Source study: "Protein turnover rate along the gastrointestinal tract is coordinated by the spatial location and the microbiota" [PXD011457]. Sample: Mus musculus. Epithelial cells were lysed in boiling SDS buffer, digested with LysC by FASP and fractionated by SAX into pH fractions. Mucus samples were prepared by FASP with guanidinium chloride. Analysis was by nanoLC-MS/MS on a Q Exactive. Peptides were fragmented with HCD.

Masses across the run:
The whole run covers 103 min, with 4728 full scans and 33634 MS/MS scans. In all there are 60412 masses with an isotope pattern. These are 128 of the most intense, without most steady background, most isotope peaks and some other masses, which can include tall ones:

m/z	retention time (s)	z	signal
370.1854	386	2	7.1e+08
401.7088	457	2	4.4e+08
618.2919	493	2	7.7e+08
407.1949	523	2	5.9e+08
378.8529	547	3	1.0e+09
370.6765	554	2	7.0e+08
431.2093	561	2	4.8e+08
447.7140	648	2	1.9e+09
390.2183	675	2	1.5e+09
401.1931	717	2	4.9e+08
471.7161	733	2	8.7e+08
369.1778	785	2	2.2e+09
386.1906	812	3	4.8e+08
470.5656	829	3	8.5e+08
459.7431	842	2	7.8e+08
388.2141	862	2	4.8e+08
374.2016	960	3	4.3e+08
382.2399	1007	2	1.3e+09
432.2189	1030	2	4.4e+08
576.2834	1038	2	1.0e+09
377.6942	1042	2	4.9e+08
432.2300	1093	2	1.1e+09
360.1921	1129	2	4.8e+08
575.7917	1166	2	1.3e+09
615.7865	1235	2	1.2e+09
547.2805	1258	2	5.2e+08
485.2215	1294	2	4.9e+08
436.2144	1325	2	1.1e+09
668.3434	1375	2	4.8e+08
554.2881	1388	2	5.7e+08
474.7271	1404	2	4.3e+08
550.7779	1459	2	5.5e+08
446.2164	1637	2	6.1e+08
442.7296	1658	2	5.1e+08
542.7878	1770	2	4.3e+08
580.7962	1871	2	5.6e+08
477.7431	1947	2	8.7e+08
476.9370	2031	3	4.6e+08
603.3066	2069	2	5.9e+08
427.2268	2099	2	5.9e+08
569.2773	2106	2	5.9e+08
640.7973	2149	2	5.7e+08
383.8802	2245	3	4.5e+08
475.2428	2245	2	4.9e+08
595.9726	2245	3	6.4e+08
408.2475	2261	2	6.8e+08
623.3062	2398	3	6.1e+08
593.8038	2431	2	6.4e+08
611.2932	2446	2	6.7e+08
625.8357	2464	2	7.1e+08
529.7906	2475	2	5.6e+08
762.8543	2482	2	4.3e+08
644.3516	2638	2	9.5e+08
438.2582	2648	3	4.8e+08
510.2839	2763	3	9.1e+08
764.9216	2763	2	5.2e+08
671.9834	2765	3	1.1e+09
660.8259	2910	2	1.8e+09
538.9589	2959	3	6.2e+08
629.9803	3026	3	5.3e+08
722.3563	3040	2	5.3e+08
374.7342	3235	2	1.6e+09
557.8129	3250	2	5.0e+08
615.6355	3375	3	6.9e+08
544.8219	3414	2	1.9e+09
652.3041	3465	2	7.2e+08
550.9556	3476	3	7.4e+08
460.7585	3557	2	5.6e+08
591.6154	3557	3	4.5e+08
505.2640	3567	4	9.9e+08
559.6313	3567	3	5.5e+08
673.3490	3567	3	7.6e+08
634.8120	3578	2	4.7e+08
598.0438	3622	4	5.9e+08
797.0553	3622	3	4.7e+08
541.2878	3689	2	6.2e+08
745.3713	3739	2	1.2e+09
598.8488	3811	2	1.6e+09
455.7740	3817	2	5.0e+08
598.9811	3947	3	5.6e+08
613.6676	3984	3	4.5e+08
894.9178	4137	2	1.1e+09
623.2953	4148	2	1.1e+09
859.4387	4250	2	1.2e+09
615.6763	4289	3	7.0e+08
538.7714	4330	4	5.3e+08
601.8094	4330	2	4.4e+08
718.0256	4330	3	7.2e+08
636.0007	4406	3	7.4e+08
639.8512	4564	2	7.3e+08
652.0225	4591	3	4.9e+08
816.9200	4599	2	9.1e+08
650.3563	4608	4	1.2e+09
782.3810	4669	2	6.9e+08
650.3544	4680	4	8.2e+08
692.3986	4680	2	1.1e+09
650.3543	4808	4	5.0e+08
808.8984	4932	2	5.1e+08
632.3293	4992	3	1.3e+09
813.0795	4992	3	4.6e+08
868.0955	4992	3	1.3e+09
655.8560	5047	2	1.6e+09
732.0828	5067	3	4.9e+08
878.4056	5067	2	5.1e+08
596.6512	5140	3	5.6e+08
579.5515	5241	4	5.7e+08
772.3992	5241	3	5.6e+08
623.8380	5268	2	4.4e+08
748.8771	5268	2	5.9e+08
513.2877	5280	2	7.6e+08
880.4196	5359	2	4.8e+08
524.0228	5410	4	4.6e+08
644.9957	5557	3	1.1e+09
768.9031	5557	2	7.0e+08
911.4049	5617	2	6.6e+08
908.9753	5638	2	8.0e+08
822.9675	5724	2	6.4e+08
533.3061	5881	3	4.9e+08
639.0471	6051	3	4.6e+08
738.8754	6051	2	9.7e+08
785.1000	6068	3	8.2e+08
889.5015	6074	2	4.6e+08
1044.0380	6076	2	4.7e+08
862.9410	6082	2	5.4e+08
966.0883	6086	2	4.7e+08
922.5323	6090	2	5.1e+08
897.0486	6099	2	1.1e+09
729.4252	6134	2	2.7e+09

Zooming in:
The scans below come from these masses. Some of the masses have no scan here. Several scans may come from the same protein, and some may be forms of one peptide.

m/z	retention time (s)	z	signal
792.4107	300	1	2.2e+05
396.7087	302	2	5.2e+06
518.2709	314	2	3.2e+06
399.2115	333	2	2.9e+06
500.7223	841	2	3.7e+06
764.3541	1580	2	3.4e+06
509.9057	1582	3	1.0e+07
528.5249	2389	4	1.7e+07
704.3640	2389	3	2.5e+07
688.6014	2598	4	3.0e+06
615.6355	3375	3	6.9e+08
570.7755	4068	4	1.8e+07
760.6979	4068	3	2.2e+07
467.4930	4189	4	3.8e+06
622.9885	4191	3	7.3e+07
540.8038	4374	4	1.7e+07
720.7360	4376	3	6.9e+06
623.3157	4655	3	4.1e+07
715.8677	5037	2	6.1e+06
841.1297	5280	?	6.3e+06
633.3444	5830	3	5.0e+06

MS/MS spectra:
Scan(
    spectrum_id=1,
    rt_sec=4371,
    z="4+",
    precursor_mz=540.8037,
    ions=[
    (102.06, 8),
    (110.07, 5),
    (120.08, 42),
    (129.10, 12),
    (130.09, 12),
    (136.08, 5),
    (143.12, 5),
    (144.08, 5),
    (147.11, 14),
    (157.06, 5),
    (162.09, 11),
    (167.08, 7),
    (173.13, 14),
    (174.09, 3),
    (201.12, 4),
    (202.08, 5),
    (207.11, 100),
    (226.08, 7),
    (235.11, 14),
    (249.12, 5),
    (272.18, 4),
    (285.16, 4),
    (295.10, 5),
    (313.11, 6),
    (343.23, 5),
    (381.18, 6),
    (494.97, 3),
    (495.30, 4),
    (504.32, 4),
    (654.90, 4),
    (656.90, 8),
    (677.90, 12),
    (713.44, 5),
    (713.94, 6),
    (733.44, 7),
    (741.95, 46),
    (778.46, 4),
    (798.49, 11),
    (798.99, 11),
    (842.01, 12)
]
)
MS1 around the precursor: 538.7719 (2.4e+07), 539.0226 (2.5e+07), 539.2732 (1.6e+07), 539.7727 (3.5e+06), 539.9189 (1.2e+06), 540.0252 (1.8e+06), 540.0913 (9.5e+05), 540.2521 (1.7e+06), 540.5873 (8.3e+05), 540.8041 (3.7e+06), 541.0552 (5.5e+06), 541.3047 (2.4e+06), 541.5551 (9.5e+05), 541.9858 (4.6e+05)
Top candidate: SFENSLGINVPRSRFLPVK
ID confidence: probable
Assignments:
imm E: 102.06
imm F: 120.08
y_1-H2O: 129.10
y_1-NH3: 130.09
y_1: 147.11
internal SL-CO: 173.13
internal NS-CO: 174.09
internal SL: 201.12
internal NS: 202.08
a_2: 207.11
b_2: 235.11
internal GIN: 285.16
y_3: 343.23
y_13^3+: 494.97
y_13^3+ iso1: 495.30
y_11^2+: 656.90
y_12^2+: 713.44
y_12^2+ iso1: 713.94
y_13-NH3^2+: 733.44
y_13^2+: 741.95
y_14^2+: 798.49
y_14^2+ iso1: 798.99
y_15^2+: 842.01

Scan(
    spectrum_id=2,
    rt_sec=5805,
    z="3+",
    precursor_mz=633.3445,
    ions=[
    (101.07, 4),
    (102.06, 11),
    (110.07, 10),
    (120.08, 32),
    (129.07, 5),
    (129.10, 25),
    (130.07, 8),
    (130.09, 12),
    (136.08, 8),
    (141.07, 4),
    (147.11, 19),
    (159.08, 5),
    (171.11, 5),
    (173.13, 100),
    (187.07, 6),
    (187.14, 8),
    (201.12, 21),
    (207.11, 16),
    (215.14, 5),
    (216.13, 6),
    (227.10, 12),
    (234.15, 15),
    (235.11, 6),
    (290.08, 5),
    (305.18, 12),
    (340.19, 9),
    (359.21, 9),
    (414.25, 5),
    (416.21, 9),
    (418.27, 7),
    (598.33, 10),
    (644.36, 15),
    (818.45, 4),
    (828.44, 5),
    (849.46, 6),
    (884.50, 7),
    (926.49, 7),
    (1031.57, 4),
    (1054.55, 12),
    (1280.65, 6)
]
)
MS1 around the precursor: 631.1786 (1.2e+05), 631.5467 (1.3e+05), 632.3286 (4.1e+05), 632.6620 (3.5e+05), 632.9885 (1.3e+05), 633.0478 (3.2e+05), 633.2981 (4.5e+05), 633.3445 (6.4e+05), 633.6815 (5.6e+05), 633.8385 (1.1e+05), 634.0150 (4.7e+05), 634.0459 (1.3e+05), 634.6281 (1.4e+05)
Top candidate: SLDDALRLIEQPELASK
ID confidence: probable
Assignments:
imm Q: 101.07
imm E: 102.06
y_1-H2O: 129.10
y_1-NH3: 130.09
internal AS-H2O: 141.07
y_1: 147.11
internal AS: 159.08
a_2: 173.13
internal DA: 187.07
b_2: 201.12
y_2-H2O: 216.13
internal PE: 227.10
y_2: 234.15
y_3: 305.18
internal PEL: 340.19
y_4: 418.27
y_6: 644.36
y_15^2+: 849.46

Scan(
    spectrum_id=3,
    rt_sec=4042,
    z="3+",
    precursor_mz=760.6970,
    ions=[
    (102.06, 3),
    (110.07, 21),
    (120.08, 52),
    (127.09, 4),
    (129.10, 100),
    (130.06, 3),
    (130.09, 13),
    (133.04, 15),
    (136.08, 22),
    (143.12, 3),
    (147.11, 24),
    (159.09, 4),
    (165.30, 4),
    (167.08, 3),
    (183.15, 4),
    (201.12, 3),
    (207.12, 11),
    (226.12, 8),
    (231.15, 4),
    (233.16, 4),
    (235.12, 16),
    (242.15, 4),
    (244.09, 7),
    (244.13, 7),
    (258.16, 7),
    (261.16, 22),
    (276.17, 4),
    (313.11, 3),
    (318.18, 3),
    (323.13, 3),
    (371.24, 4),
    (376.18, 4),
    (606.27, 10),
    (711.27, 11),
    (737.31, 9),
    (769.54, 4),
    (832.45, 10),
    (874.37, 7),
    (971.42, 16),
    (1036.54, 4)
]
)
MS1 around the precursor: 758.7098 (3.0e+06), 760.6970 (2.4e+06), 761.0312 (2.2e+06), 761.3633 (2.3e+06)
Top candidate: KFIQDSIFGLC[Carbamidomethyl]PHMTEDNK
ID confidence: secure
Assignments:
imm E: 102.06
imm H: 110.07
imm F: 120.08
y_1-H2O: 129.10
y_1-NH3: 130.09
imm C(cam): 133.04
y_1: 147.11
internal SI: 201.12
internal PH-CO: 207.12
internal PH: 235.12
internal IQ: 242.15
internal QD: 244.09
y_2-NH3: 244.13
b_2-H2O: 258.16
y_2: 261.16
b_2: 276.17
internal IFG: 318.18
b_3-H2O: 371.24
y_3: 376.18
y_5: 606.27
internal PHMTED: 711.27
y_6: 737.31
b_7: 832.45
y_7: 874.37
y_8: 971.42
b_9: 1036.54

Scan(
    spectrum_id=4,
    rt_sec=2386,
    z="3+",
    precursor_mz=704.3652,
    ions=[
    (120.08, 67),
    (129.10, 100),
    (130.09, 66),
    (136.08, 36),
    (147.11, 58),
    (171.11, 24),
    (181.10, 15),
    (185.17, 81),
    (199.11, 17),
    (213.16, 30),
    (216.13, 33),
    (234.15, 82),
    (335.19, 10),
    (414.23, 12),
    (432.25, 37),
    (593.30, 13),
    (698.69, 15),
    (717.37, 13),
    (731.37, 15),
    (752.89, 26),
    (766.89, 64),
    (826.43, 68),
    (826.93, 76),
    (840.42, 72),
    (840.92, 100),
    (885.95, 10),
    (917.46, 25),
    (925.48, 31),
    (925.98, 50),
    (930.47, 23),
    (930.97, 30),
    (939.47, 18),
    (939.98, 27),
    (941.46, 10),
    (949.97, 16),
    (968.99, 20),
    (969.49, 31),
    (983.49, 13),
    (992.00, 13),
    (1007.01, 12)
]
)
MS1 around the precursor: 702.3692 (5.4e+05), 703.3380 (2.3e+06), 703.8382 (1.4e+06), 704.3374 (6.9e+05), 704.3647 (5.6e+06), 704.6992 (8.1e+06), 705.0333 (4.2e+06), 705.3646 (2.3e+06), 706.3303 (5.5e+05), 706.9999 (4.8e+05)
Top candidate: VLESEEGRREYLAFPTSK
ID confidence: probable
Assignments:
imm F: 120.08
y_1-H2O: 129.10
y_1-NH3: 130.09
imm Y: 136.08
y_1: 147.11
internal PT-CO: 171.11
internal PT-H2O: 181.10
a_2: 185.17
internal PT: 199.11
b_2: 213.16
y_2-H2O: 216.13
y_2: 234.15
y_3: 335.19
y_4-H2O: 414.23
y_4: 432.25
b_10^2+: 593.30
parent-NH3^3+: 698.69
b_12^2+: 731.37
b_13^2+: 766.89
b_14^2+: 840.42
b_14^2+ iso1: 840.92
b_16-H2O^2+: 930.47
b_16-H2O^2+ iso1: 930.97
b_16^2+: 939.47
b_16^2+ iso1: 939.98
y_16-NH3^2+: 941.46
y_16^2+: 949.97

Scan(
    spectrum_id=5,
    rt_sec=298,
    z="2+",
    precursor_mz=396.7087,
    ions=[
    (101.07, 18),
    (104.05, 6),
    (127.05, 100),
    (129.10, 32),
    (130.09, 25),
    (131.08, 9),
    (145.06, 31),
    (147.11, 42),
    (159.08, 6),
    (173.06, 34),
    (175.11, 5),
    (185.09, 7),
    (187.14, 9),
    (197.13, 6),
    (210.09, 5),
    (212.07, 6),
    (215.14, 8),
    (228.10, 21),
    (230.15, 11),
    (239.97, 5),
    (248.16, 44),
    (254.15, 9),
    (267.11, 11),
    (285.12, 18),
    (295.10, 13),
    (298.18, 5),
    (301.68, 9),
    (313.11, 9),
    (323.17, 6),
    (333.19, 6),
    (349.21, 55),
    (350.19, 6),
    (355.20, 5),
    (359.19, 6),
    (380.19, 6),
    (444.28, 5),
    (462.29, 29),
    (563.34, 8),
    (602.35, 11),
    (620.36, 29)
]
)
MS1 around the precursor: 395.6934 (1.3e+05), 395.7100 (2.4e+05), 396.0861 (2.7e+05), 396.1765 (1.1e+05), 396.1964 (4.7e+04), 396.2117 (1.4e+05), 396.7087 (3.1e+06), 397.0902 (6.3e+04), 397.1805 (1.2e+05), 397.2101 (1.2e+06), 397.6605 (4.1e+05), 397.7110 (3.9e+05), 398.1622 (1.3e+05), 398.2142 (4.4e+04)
Top candidate: GDGTITTK
ID confidence: secure
Assignments:
y_1-H2O: 129.10
y_1-NH3: 130.09
internal GT-CO: 131.08
a_2: 145.06
y_1: 147.11
internal GT: 159.08
b_2: 173.06
internal TI-CO: 187.14
internal TI-H2O: 197.13
b_3-H2O: 212.07
internal TI: 215.14
y_2-H2O: 230.15
y_2: 248.16
y_6-H2O^2+: 301.68
b_4-H2O: 313.11
y_3: 349.21
y_7-H2O^2+: 359.19
y_4-H2O: 444.28
y_4: 462.29
y_5: 563.34
y_6-H2O: 602.35
y_6: 620.36

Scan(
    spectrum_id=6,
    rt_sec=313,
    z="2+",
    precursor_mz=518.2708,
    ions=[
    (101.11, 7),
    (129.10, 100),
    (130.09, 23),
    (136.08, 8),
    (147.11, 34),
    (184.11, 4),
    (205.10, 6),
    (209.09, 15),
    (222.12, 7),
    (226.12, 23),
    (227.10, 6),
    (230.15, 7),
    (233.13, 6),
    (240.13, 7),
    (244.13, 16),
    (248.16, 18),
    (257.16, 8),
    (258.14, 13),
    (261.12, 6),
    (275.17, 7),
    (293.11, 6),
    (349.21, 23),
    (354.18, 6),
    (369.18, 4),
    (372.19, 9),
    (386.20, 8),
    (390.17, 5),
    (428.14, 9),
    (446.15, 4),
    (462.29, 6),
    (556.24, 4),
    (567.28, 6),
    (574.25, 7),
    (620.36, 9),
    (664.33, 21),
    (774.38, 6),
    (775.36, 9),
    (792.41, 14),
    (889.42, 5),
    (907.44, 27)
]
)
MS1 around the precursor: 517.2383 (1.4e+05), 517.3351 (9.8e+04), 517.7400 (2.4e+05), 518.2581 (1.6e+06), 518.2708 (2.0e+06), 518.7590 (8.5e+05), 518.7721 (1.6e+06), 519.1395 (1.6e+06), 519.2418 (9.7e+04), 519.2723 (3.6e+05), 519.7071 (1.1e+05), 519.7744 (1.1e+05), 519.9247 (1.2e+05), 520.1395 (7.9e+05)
Compared with scan 5, the neutral mass is about 243.12 Da heavier. Recurring here: that scan's y_1, y_2, y_3, y_4 and y_6.
Top candidate: KDGDGTITTK
ID confidence: secure
Assignments:
a_1: 101.11
y_1-H2O: 129.10
y_1-NH3: 130.09
y_1: 147.11
b_2-H2O: 226.12
b_2-NH3: 227.10
y_2-H2O: 230.15
b_2: 244.13
y_2: 248.16
y_3: 349.21
y_4: 462.29
b_6-H2O: 556.24
b_6: 574.25
y_6: 620.36
y_8: 792.41
b_9: 889.42
y_9: 907.44

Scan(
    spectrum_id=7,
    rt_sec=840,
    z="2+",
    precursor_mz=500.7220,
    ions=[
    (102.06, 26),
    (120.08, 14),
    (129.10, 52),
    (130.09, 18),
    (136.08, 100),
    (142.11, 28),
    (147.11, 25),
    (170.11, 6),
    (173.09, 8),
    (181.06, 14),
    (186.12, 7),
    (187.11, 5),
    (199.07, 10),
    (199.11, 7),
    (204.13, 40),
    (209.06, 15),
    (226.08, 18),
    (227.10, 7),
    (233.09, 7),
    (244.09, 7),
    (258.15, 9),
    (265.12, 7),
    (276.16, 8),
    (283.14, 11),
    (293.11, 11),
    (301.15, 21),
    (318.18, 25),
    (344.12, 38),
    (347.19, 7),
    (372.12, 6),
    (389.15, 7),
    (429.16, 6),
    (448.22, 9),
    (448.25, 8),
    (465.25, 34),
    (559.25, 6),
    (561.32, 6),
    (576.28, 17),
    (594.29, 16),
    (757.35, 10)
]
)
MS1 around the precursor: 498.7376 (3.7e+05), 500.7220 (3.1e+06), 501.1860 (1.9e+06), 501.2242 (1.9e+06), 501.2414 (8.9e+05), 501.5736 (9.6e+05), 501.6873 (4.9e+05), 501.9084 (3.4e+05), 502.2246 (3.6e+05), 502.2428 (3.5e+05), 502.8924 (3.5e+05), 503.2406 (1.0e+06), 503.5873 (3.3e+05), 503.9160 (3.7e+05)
Top candidate: ENYEFNGK
ID confidence: secure
Assignments:
a_1: 102.06
imm F: 120.08
y_1-H2O: 129.10
y_1-NH3: 130.09
imm Y: 136.08
y_1: 147.11
y_2-H2O: 186.12
y_2-NH3: 187.11
y_2: 204.13
b_2-H2O: 226.08
b_2: 244.09
internal YE-CO: 265.12
internal YE: 293.11
y_3-NH3: 301.15
y_3: 318.18
b_3-H2O: 389.15
y_4-NH3: 448.22
y_4: 465.25
y_5-H2O: 576.28
y_5: 594.29
y_6: 757.35

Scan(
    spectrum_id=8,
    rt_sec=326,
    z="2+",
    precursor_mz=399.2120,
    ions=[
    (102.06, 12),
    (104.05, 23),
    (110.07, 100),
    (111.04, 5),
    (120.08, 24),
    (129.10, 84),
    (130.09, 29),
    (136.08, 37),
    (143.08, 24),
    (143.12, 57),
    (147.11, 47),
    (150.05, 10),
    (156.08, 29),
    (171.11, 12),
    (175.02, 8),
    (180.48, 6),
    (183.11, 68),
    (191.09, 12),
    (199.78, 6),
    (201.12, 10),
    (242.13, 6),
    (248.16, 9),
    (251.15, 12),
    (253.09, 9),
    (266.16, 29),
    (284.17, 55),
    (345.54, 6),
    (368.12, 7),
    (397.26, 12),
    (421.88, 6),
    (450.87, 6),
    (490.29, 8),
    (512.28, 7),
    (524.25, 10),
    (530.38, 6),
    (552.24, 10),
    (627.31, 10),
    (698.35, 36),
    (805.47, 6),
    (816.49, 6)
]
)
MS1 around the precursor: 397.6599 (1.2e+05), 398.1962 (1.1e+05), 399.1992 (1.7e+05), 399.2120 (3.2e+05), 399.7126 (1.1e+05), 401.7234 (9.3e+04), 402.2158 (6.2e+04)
Top candidate: VADDLHK
ID confidence: secure
Assignments:
imm H: 110.07
y_1-H2O: 129.10
y_1-NH3: 130.09
a_2: 143.12
y_1: 147.11
b_2: 171.11
internal LH: 251.15
y_2-H2O: 266.16
y_2: 284.17
y_3: 397.26
y_4: 512.28
y_5: 627.31
y_6: 698.35

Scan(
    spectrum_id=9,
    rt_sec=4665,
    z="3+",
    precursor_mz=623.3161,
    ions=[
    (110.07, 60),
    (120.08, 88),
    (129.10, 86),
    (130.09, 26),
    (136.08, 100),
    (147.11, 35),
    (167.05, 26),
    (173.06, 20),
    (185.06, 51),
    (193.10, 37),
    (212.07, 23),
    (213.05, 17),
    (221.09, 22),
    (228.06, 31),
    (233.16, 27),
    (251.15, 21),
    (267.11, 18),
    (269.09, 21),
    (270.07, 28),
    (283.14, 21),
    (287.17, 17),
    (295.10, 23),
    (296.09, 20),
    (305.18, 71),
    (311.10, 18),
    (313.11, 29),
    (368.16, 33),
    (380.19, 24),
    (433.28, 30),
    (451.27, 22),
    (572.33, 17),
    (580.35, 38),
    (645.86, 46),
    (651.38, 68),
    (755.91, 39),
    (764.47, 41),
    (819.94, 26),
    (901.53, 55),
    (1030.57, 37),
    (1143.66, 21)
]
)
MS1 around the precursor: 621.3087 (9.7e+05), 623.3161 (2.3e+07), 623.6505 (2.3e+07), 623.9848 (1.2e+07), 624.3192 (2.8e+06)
Top candidate: NN[Deamidated]GAGYFLEHLAFKGTK
ID confidence: favoured
Other candidates: N[Deamidated]NGAGYFLEHLAFKGTK (outside chance)
The doubt is over which residue is modified.
Assignments (best match):
imm H: 110.07
imm F: 120.08
y_1-H2O: 129.10
y_1-NH3: 130.09
imm Y: 136.08
y_1: 147.11
internal N[Deamidated]G: 173.06
internal GY-CO: 193.10
b_2-H2O: 212.07
b_2-NH3: 213.05
internal GY: 221.09
internal HL: 251.15
internal EH: 267.11
b_3-H2O: 269.09
b_3-NH3: 270.07
y_3-H2O: 287.17
y_3: 305.18
internal GYF: 368.16
internal LEH: 380.19
y_4: 433.28
y_8^2+: 451.27
y_10^2+: 572.33
y_5: 580.35
y_11^2+: 645.86
y_6: 651.38
y_13^2+: 755.91
y_7: 764.47
y_15^2+: 819.94
y_8: 901.53
y_9: 1030.57
y_10: 1143.66

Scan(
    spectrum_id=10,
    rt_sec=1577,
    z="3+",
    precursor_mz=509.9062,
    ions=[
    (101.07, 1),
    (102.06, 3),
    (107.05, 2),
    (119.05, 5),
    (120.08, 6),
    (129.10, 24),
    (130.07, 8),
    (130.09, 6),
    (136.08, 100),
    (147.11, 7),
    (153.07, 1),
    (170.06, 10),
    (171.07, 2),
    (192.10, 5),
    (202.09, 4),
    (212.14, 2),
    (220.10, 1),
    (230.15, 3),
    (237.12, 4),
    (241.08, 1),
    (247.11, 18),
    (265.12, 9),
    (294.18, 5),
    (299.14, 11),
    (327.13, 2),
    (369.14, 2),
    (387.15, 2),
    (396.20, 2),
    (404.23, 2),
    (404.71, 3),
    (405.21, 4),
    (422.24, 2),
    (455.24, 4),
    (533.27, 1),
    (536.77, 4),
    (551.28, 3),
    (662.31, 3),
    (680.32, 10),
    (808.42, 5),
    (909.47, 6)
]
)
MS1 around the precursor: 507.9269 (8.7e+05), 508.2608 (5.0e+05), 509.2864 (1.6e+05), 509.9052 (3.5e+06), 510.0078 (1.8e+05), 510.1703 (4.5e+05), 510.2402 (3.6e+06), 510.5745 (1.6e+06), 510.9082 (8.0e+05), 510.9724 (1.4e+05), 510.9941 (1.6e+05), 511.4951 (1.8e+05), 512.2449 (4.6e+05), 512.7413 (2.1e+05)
Top candidate: EYYYTKEEQFK
ID confidence: secure
Assignments:
imm Q: 101.07
a_1: 102.06
imm F: 120.08
y_1-H2O: 129.10
y_1-NH3: 130.09
imm Y: 136.08
y_1: 147.11
internal TK-H2O: 212.14
internal TK: 230.15
a_2: 265.12
y_2: 294.18
internal YY-CO: 299.14
internal YY: 327.13
internal EEQ-H2O: 369.14
internal EEQ: 387.15
y_6-NH3^2+: 396.20
y_3-H2O: 404.23
y_6^2+: 404.71
y_3-NH3: 405.21
y_3: 422.24
y_7^2+: 455.24
y_4-H2O: 533.27
y_8^2+: 536.77
y_4: 551.28
y_5-H2O: 662.31
y_5: 680.32
y_6: 808.42
y_7: 909.47

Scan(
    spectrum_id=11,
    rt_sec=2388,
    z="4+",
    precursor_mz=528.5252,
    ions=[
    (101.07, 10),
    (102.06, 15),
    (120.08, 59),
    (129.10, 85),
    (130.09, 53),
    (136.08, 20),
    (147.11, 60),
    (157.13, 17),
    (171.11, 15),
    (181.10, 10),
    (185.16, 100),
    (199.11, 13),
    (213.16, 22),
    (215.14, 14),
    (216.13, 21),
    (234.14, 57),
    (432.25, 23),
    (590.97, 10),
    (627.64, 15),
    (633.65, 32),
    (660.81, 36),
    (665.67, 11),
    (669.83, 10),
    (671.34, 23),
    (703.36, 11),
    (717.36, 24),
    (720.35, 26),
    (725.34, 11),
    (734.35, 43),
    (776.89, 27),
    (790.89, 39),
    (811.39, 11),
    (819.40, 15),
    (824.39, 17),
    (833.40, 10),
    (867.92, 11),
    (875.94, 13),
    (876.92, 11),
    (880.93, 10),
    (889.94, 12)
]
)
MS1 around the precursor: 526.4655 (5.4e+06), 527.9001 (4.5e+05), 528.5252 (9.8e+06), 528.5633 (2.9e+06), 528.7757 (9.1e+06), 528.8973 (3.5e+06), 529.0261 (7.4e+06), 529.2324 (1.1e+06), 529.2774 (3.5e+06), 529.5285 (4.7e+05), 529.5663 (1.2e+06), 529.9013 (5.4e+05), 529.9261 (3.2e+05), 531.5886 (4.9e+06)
Same neutral mass as scan 4, in a different charge state and at about the same time. Recurring here: that scan's b_2, y_1, y_2 and y_4.
Top candidate: VLESEEGRREYLAFPTSK
ID confidence: probable
Assignments:
imm E: 102.06
imm F: 120.08
y_1-H2O: 129.10
y_1-NH3: 130.09
imm Y: 136.08
y_1: 147.11
internal PT-CO: 171.11
internal PT-H2O: 181.10
a_2: 185.16
internal PT: 199.11
b_2: 213.16
y_2-H2O: 216.13
y_2: 234.14
y_4: 432.25
y_16^3+: 633.65
y_17^3+: 671.34

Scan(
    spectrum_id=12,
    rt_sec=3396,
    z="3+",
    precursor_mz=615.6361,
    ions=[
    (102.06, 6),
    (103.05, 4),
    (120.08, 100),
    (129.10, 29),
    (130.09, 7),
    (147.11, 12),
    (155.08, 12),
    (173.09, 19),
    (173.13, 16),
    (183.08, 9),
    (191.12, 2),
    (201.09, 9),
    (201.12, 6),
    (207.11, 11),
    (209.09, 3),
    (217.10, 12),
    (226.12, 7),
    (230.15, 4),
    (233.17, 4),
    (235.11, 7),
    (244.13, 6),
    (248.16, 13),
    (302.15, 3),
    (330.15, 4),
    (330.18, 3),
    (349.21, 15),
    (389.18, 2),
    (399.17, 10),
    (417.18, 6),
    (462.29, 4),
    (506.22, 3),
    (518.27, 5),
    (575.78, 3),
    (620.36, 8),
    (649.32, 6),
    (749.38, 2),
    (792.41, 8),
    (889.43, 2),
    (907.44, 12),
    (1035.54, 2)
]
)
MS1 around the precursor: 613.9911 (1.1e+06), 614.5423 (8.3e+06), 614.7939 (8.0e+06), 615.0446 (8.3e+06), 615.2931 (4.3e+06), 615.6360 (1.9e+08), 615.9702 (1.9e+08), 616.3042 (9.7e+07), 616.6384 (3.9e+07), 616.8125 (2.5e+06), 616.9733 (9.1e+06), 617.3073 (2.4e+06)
Relative to scan 6, this peptide measures about 809.36 Da heavier. Recurring here: scan 6's y_1, y_2, y_3, y_4, y_6, y_8 and y_9.
Top candidate: EAFSLFDKDGDGTITTK
ID confidence: secure
Assignments:
a_1: 102.06
imm F: 120.08
y_1-H2O: 129.10
y_1-NH3: 130.09
y_1: 147.11
a_2: 173.09
internal SL-CO: 173.13
b_2-H2O: 183.08
b_2: 201.09
internal SL: 201.12
internal FS-CO: 207.11
internal FS-H2O: 217.10
y_2-H2O: 230.15
internal FS: 235.11
internal DK: 244.13
y_2: 248.16
b_3-H2O: 330.15
y_3: 349.21
b_4-H2O: 417.18
y_4: 462.29
internal FDKD: 506.22
y_10^2+: 518.27
y_11^2+: 575.78
y_6: 620.36
y_12^2+: 649.32
y_14^2+: 749.38
y_8: 792.41
y_9-H2O: 889.43
y_9: 907.44
y_10: 1035.54

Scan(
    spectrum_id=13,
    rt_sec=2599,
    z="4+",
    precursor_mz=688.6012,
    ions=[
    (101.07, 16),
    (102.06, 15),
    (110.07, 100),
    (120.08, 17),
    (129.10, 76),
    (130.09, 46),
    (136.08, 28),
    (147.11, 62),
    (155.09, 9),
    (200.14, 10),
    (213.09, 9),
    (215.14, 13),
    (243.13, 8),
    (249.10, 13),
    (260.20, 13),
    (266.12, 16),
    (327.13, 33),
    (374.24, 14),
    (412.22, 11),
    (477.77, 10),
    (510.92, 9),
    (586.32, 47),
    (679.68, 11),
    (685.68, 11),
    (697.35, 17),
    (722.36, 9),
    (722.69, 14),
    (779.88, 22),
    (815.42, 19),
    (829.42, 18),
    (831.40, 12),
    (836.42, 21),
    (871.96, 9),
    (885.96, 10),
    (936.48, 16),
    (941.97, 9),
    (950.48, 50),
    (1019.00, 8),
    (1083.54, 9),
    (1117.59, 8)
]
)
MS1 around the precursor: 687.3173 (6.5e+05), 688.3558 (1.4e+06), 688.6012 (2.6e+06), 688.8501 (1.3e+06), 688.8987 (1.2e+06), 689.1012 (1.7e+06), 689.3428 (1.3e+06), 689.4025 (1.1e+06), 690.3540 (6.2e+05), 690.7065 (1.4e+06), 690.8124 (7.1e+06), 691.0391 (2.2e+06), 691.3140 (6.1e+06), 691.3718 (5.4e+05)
Top candidate: LDHYRAALRSC[Carbamidomethyl]SQVLEHQPDNIK isolated at M+1
ID confidence: probable
Assignments:
imm Q: 101.07
imm E: 102.06
imm H: 110.07
y_1-H2O: 129.10
y_1-NH3: 130.09
imm Y: 136.08
y_1: 147.11
internal PD: 213.09
internal LE-CO: 215.14
internal LE: 243.13
y_2: 260.20
internal HQ: 266.12
internal PDN: 327.13
y_3: 374.24
y_5: 586.32
b_17^3+: 679.68
y_6-NH3: 697.35
b_18^3+: 722.36
b_18^3+ iso1: 722.69
b_13^2+: 779.88
b_14^2+: 829.42
b_15^2+: 885.96
b_16-NH3^2+: 941.97
b_16^2+: 950.48
b_17^2+: 1019.00

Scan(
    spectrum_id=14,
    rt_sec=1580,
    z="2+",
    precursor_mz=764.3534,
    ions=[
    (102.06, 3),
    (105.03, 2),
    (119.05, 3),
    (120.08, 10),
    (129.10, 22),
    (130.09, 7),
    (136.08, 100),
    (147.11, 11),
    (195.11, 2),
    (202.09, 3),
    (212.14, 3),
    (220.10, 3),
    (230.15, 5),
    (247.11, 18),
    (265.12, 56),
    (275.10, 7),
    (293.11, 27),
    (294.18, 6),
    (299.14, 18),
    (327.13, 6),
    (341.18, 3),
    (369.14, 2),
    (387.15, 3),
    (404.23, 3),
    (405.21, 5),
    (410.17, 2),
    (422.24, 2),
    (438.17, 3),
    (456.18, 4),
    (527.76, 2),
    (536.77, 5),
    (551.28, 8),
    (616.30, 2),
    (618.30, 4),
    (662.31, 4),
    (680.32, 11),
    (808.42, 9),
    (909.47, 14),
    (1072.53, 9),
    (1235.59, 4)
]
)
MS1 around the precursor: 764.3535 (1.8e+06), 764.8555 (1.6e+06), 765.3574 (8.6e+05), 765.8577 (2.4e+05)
Same neutral mass as scan 10, in a different charge state and at about the same time. Recurring here: that scan's y_1, y_2, y_3, y_4, y_5, y_6, y_7 and y_8^2+.
Top candidate: EYYYTKEEQFK
ID confidence: secure
Assignments:
a_1: 102.06
imm F: 120.08
y_1-H2O: 129.10
y_1-NH3: 130.09
imm Y: 136.08
y_1: 147.11
internal TK-H2O: 212.14
internal TK: 230.15
a_2: 265.12
b_2-H2O: 275.10
b_2: 293.11
y_2: 294.18
internal YY-CO: 299.14
internal YY: 327.13
internal EEQ-H2O: 369.14
internal EEQ: 387.15
y_3-H2O: 404.23
y_3-NH3: 405.21
y_3: 422.24
b_3-H2O: 438.17
b_3: 456.18
y_8-H2O^2+: 527.76
y_8^2+: 536.77
y_4: 551.28
y_9^2+: 618.30
y_5-H2O: 662.31
y_5: 680.32
y_6: 808.42
y_7: 909.47
y_8: 1072.53
y_9: 1235.59

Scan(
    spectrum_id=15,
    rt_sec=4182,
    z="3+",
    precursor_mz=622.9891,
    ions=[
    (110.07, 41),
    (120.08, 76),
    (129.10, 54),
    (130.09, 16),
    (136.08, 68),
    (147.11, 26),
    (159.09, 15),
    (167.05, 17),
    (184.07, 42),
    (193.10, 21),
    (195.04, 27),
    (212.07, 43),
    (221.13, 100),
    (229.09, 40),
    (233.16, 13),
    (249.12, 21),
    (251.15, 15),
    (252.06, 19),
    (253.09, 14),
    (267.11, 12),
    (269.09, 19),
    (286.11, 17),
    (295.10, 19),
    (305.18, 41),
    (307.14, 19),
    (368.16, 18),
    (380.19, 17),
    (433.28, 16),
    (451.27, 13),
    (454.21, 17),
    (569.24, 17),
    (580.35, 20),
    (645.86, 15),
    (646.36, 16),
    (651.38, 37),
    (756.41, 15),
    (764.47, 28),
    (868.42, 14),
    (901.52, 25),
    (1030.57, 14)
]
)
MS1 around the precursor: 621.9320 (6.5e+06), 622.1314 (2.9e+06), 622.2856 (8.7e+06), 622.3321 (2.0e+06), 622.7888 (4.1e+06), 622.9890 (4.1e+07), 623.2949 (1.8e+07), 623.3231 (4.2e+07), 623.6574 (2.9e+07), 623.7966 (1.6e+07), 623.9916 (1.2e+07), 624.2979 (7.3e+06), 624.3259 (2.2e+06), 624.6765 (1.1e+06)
Top candidate: NNGAGYFLEHLAFKGTK
ID confidence: secure
Assignments:
imm H: 110.07
imm F: 120.08
y_1-H2O: 129.10
y_1-NH3: 130.09
imm Y: 136.08
y_1: 147.11
b_2-NH3: 212.07
b_2: 229.09
internal HL: 251.15
internal EH: 267.11
b_3-NH3: 269.09
b_3: 286.11
y_3: 305.18
internal GYF: 368.16
internal LEH: 380.19
y_4: 433.28
y_8^2+: 451.27
y_5: 580.35
y_11^2+: 645.86
y_11^2+ iso1: 646.36
y_6: 651.38
y_7: 764.47
y_8: 901.52
y_9: 1030.57

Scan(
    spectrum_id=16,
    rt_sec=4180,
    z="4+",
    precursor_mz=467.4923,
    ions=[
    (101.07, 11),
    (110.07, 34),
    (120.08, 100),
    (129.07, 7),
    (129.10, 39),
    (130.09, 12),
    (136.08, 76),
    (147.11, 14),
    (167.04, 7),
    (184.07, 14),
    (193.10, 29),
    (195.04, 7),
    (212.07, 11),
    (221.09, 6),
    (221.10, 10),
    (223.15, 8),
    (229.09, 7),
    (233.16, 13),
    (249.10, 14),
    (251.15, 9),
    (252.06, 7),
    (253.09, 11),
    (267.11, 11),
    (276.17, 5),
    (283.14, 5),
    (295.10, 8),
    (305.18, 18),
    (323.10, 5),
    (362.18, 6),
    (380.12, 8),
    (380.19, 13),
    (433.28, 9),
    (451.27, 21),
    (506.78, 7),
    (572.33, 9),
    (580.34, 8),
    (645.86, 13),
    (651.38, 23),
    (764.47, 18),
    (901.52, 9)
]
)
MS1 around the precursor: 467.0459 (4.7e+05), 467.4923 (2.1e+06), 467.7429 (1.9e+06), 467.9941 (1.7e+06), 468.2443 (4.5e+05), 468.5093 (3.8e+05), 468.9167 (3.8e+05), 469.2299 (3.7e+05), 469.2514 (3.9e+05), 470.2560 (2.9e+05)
Same neutral mass as scan 15, at another charge and at about the same time. Shared peaks include that scan's y_3, y_4, y_5, y_6, y_7, y_8, y_8^2+ and y_11^2+.
Top candidate: NNGAGYFLEHLAFKGTK
ID confidence: secure
Assignments:
internal GA-CO: 101.07
imm H: 110.07
imm F: 120.08
internal GA: 129.07
y_1-H2O: 129.10
y_1-NH3: 130.09
imm Y: 136.08
y_1: 147.11
internal GY-CO: 193.10
b_2-NH3: 212.07
internal GY: 221.09
internal HL-CO: 223.15
b_2: 229.09
internal EH-H2O: 249.10
internal HL: 251.15
internal EH: 267.11
internal FK: 276.17
y_3: 305.18
internal LEH-H2O: 362.18
internal LEH: 380.19
y_4: 433.28
y_8^2+: 451.27
y_9-H2O^2+: 506.78
y_10^2+: 572.33
y_5: 580.34
y_11^2+: 645.86
y_6: 651.38
y_7: 764.47
y_8: 901.52

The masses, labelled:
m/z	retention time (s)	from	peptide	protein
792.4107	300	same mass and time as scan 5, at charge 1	GDGTITTK	Calm1
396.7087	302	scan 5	GDGTITTK	Calm1
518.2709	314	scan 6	KDGDGTITTK	Calm1
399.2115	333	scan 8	VADDLHK	Ktn1
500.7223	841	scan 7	ENYEFNGK	Slc27a2
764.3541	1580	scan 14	EYYYTKEEQFK	Cops6
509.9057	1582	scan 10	EYYYTKEEQFK	Cops6
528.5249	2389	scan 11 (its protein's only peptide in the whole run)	VLESEEGRREYLAFPTSK	Smpd3 (rests on one peptide)
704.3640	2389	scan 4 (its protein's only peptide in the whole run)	VLESEEGRREYLAFPTSK	Smpd3 (rests on one peptide)
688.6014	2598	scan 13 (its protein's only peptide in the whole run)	LDHYRAALRSC[Carbamidomethyl]SQVLEHQPDNIK isolated at M+1	Fkbp8 (rests on one peptide)
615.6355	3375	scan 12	EAFSLFDKDGDGTITTK	Calm1
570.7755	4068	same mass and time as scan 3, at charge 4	KFIQDSIFGLC[Carbamidomethyl]PHMTEDNK	Pdia3
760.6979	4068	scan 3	KFIQDSIFGLC[Carbamidomethyl]PHMTEDNK	Pdia3
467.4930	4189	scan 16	NNGAGYFLEHLAFKGTK	Uqcrc1
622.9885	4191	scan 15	NNGAGYFLEHLAFKGTK	Uqcrc1
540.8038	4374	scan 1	SFENSLGINVPRSRFLPVK	Ugp2
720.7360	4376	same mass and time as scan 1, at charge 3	SFENSLGINVPRSRFLPVK	Ugp2
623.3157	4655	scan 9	NN[Deamidated]GAGYFLEHLAFKGTK (site uncertain)	Uqcrc1
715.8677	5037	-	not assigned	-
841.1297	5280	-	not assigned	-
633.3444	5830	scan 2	SLDDALRLIEQPELASK	Dhfr

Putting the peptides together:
- Scans 5, 6 and 12: 3 peptides of Calmodulin-1 (Calm1, P0DP26). These scans cover residues 15-31 of its 149 residues.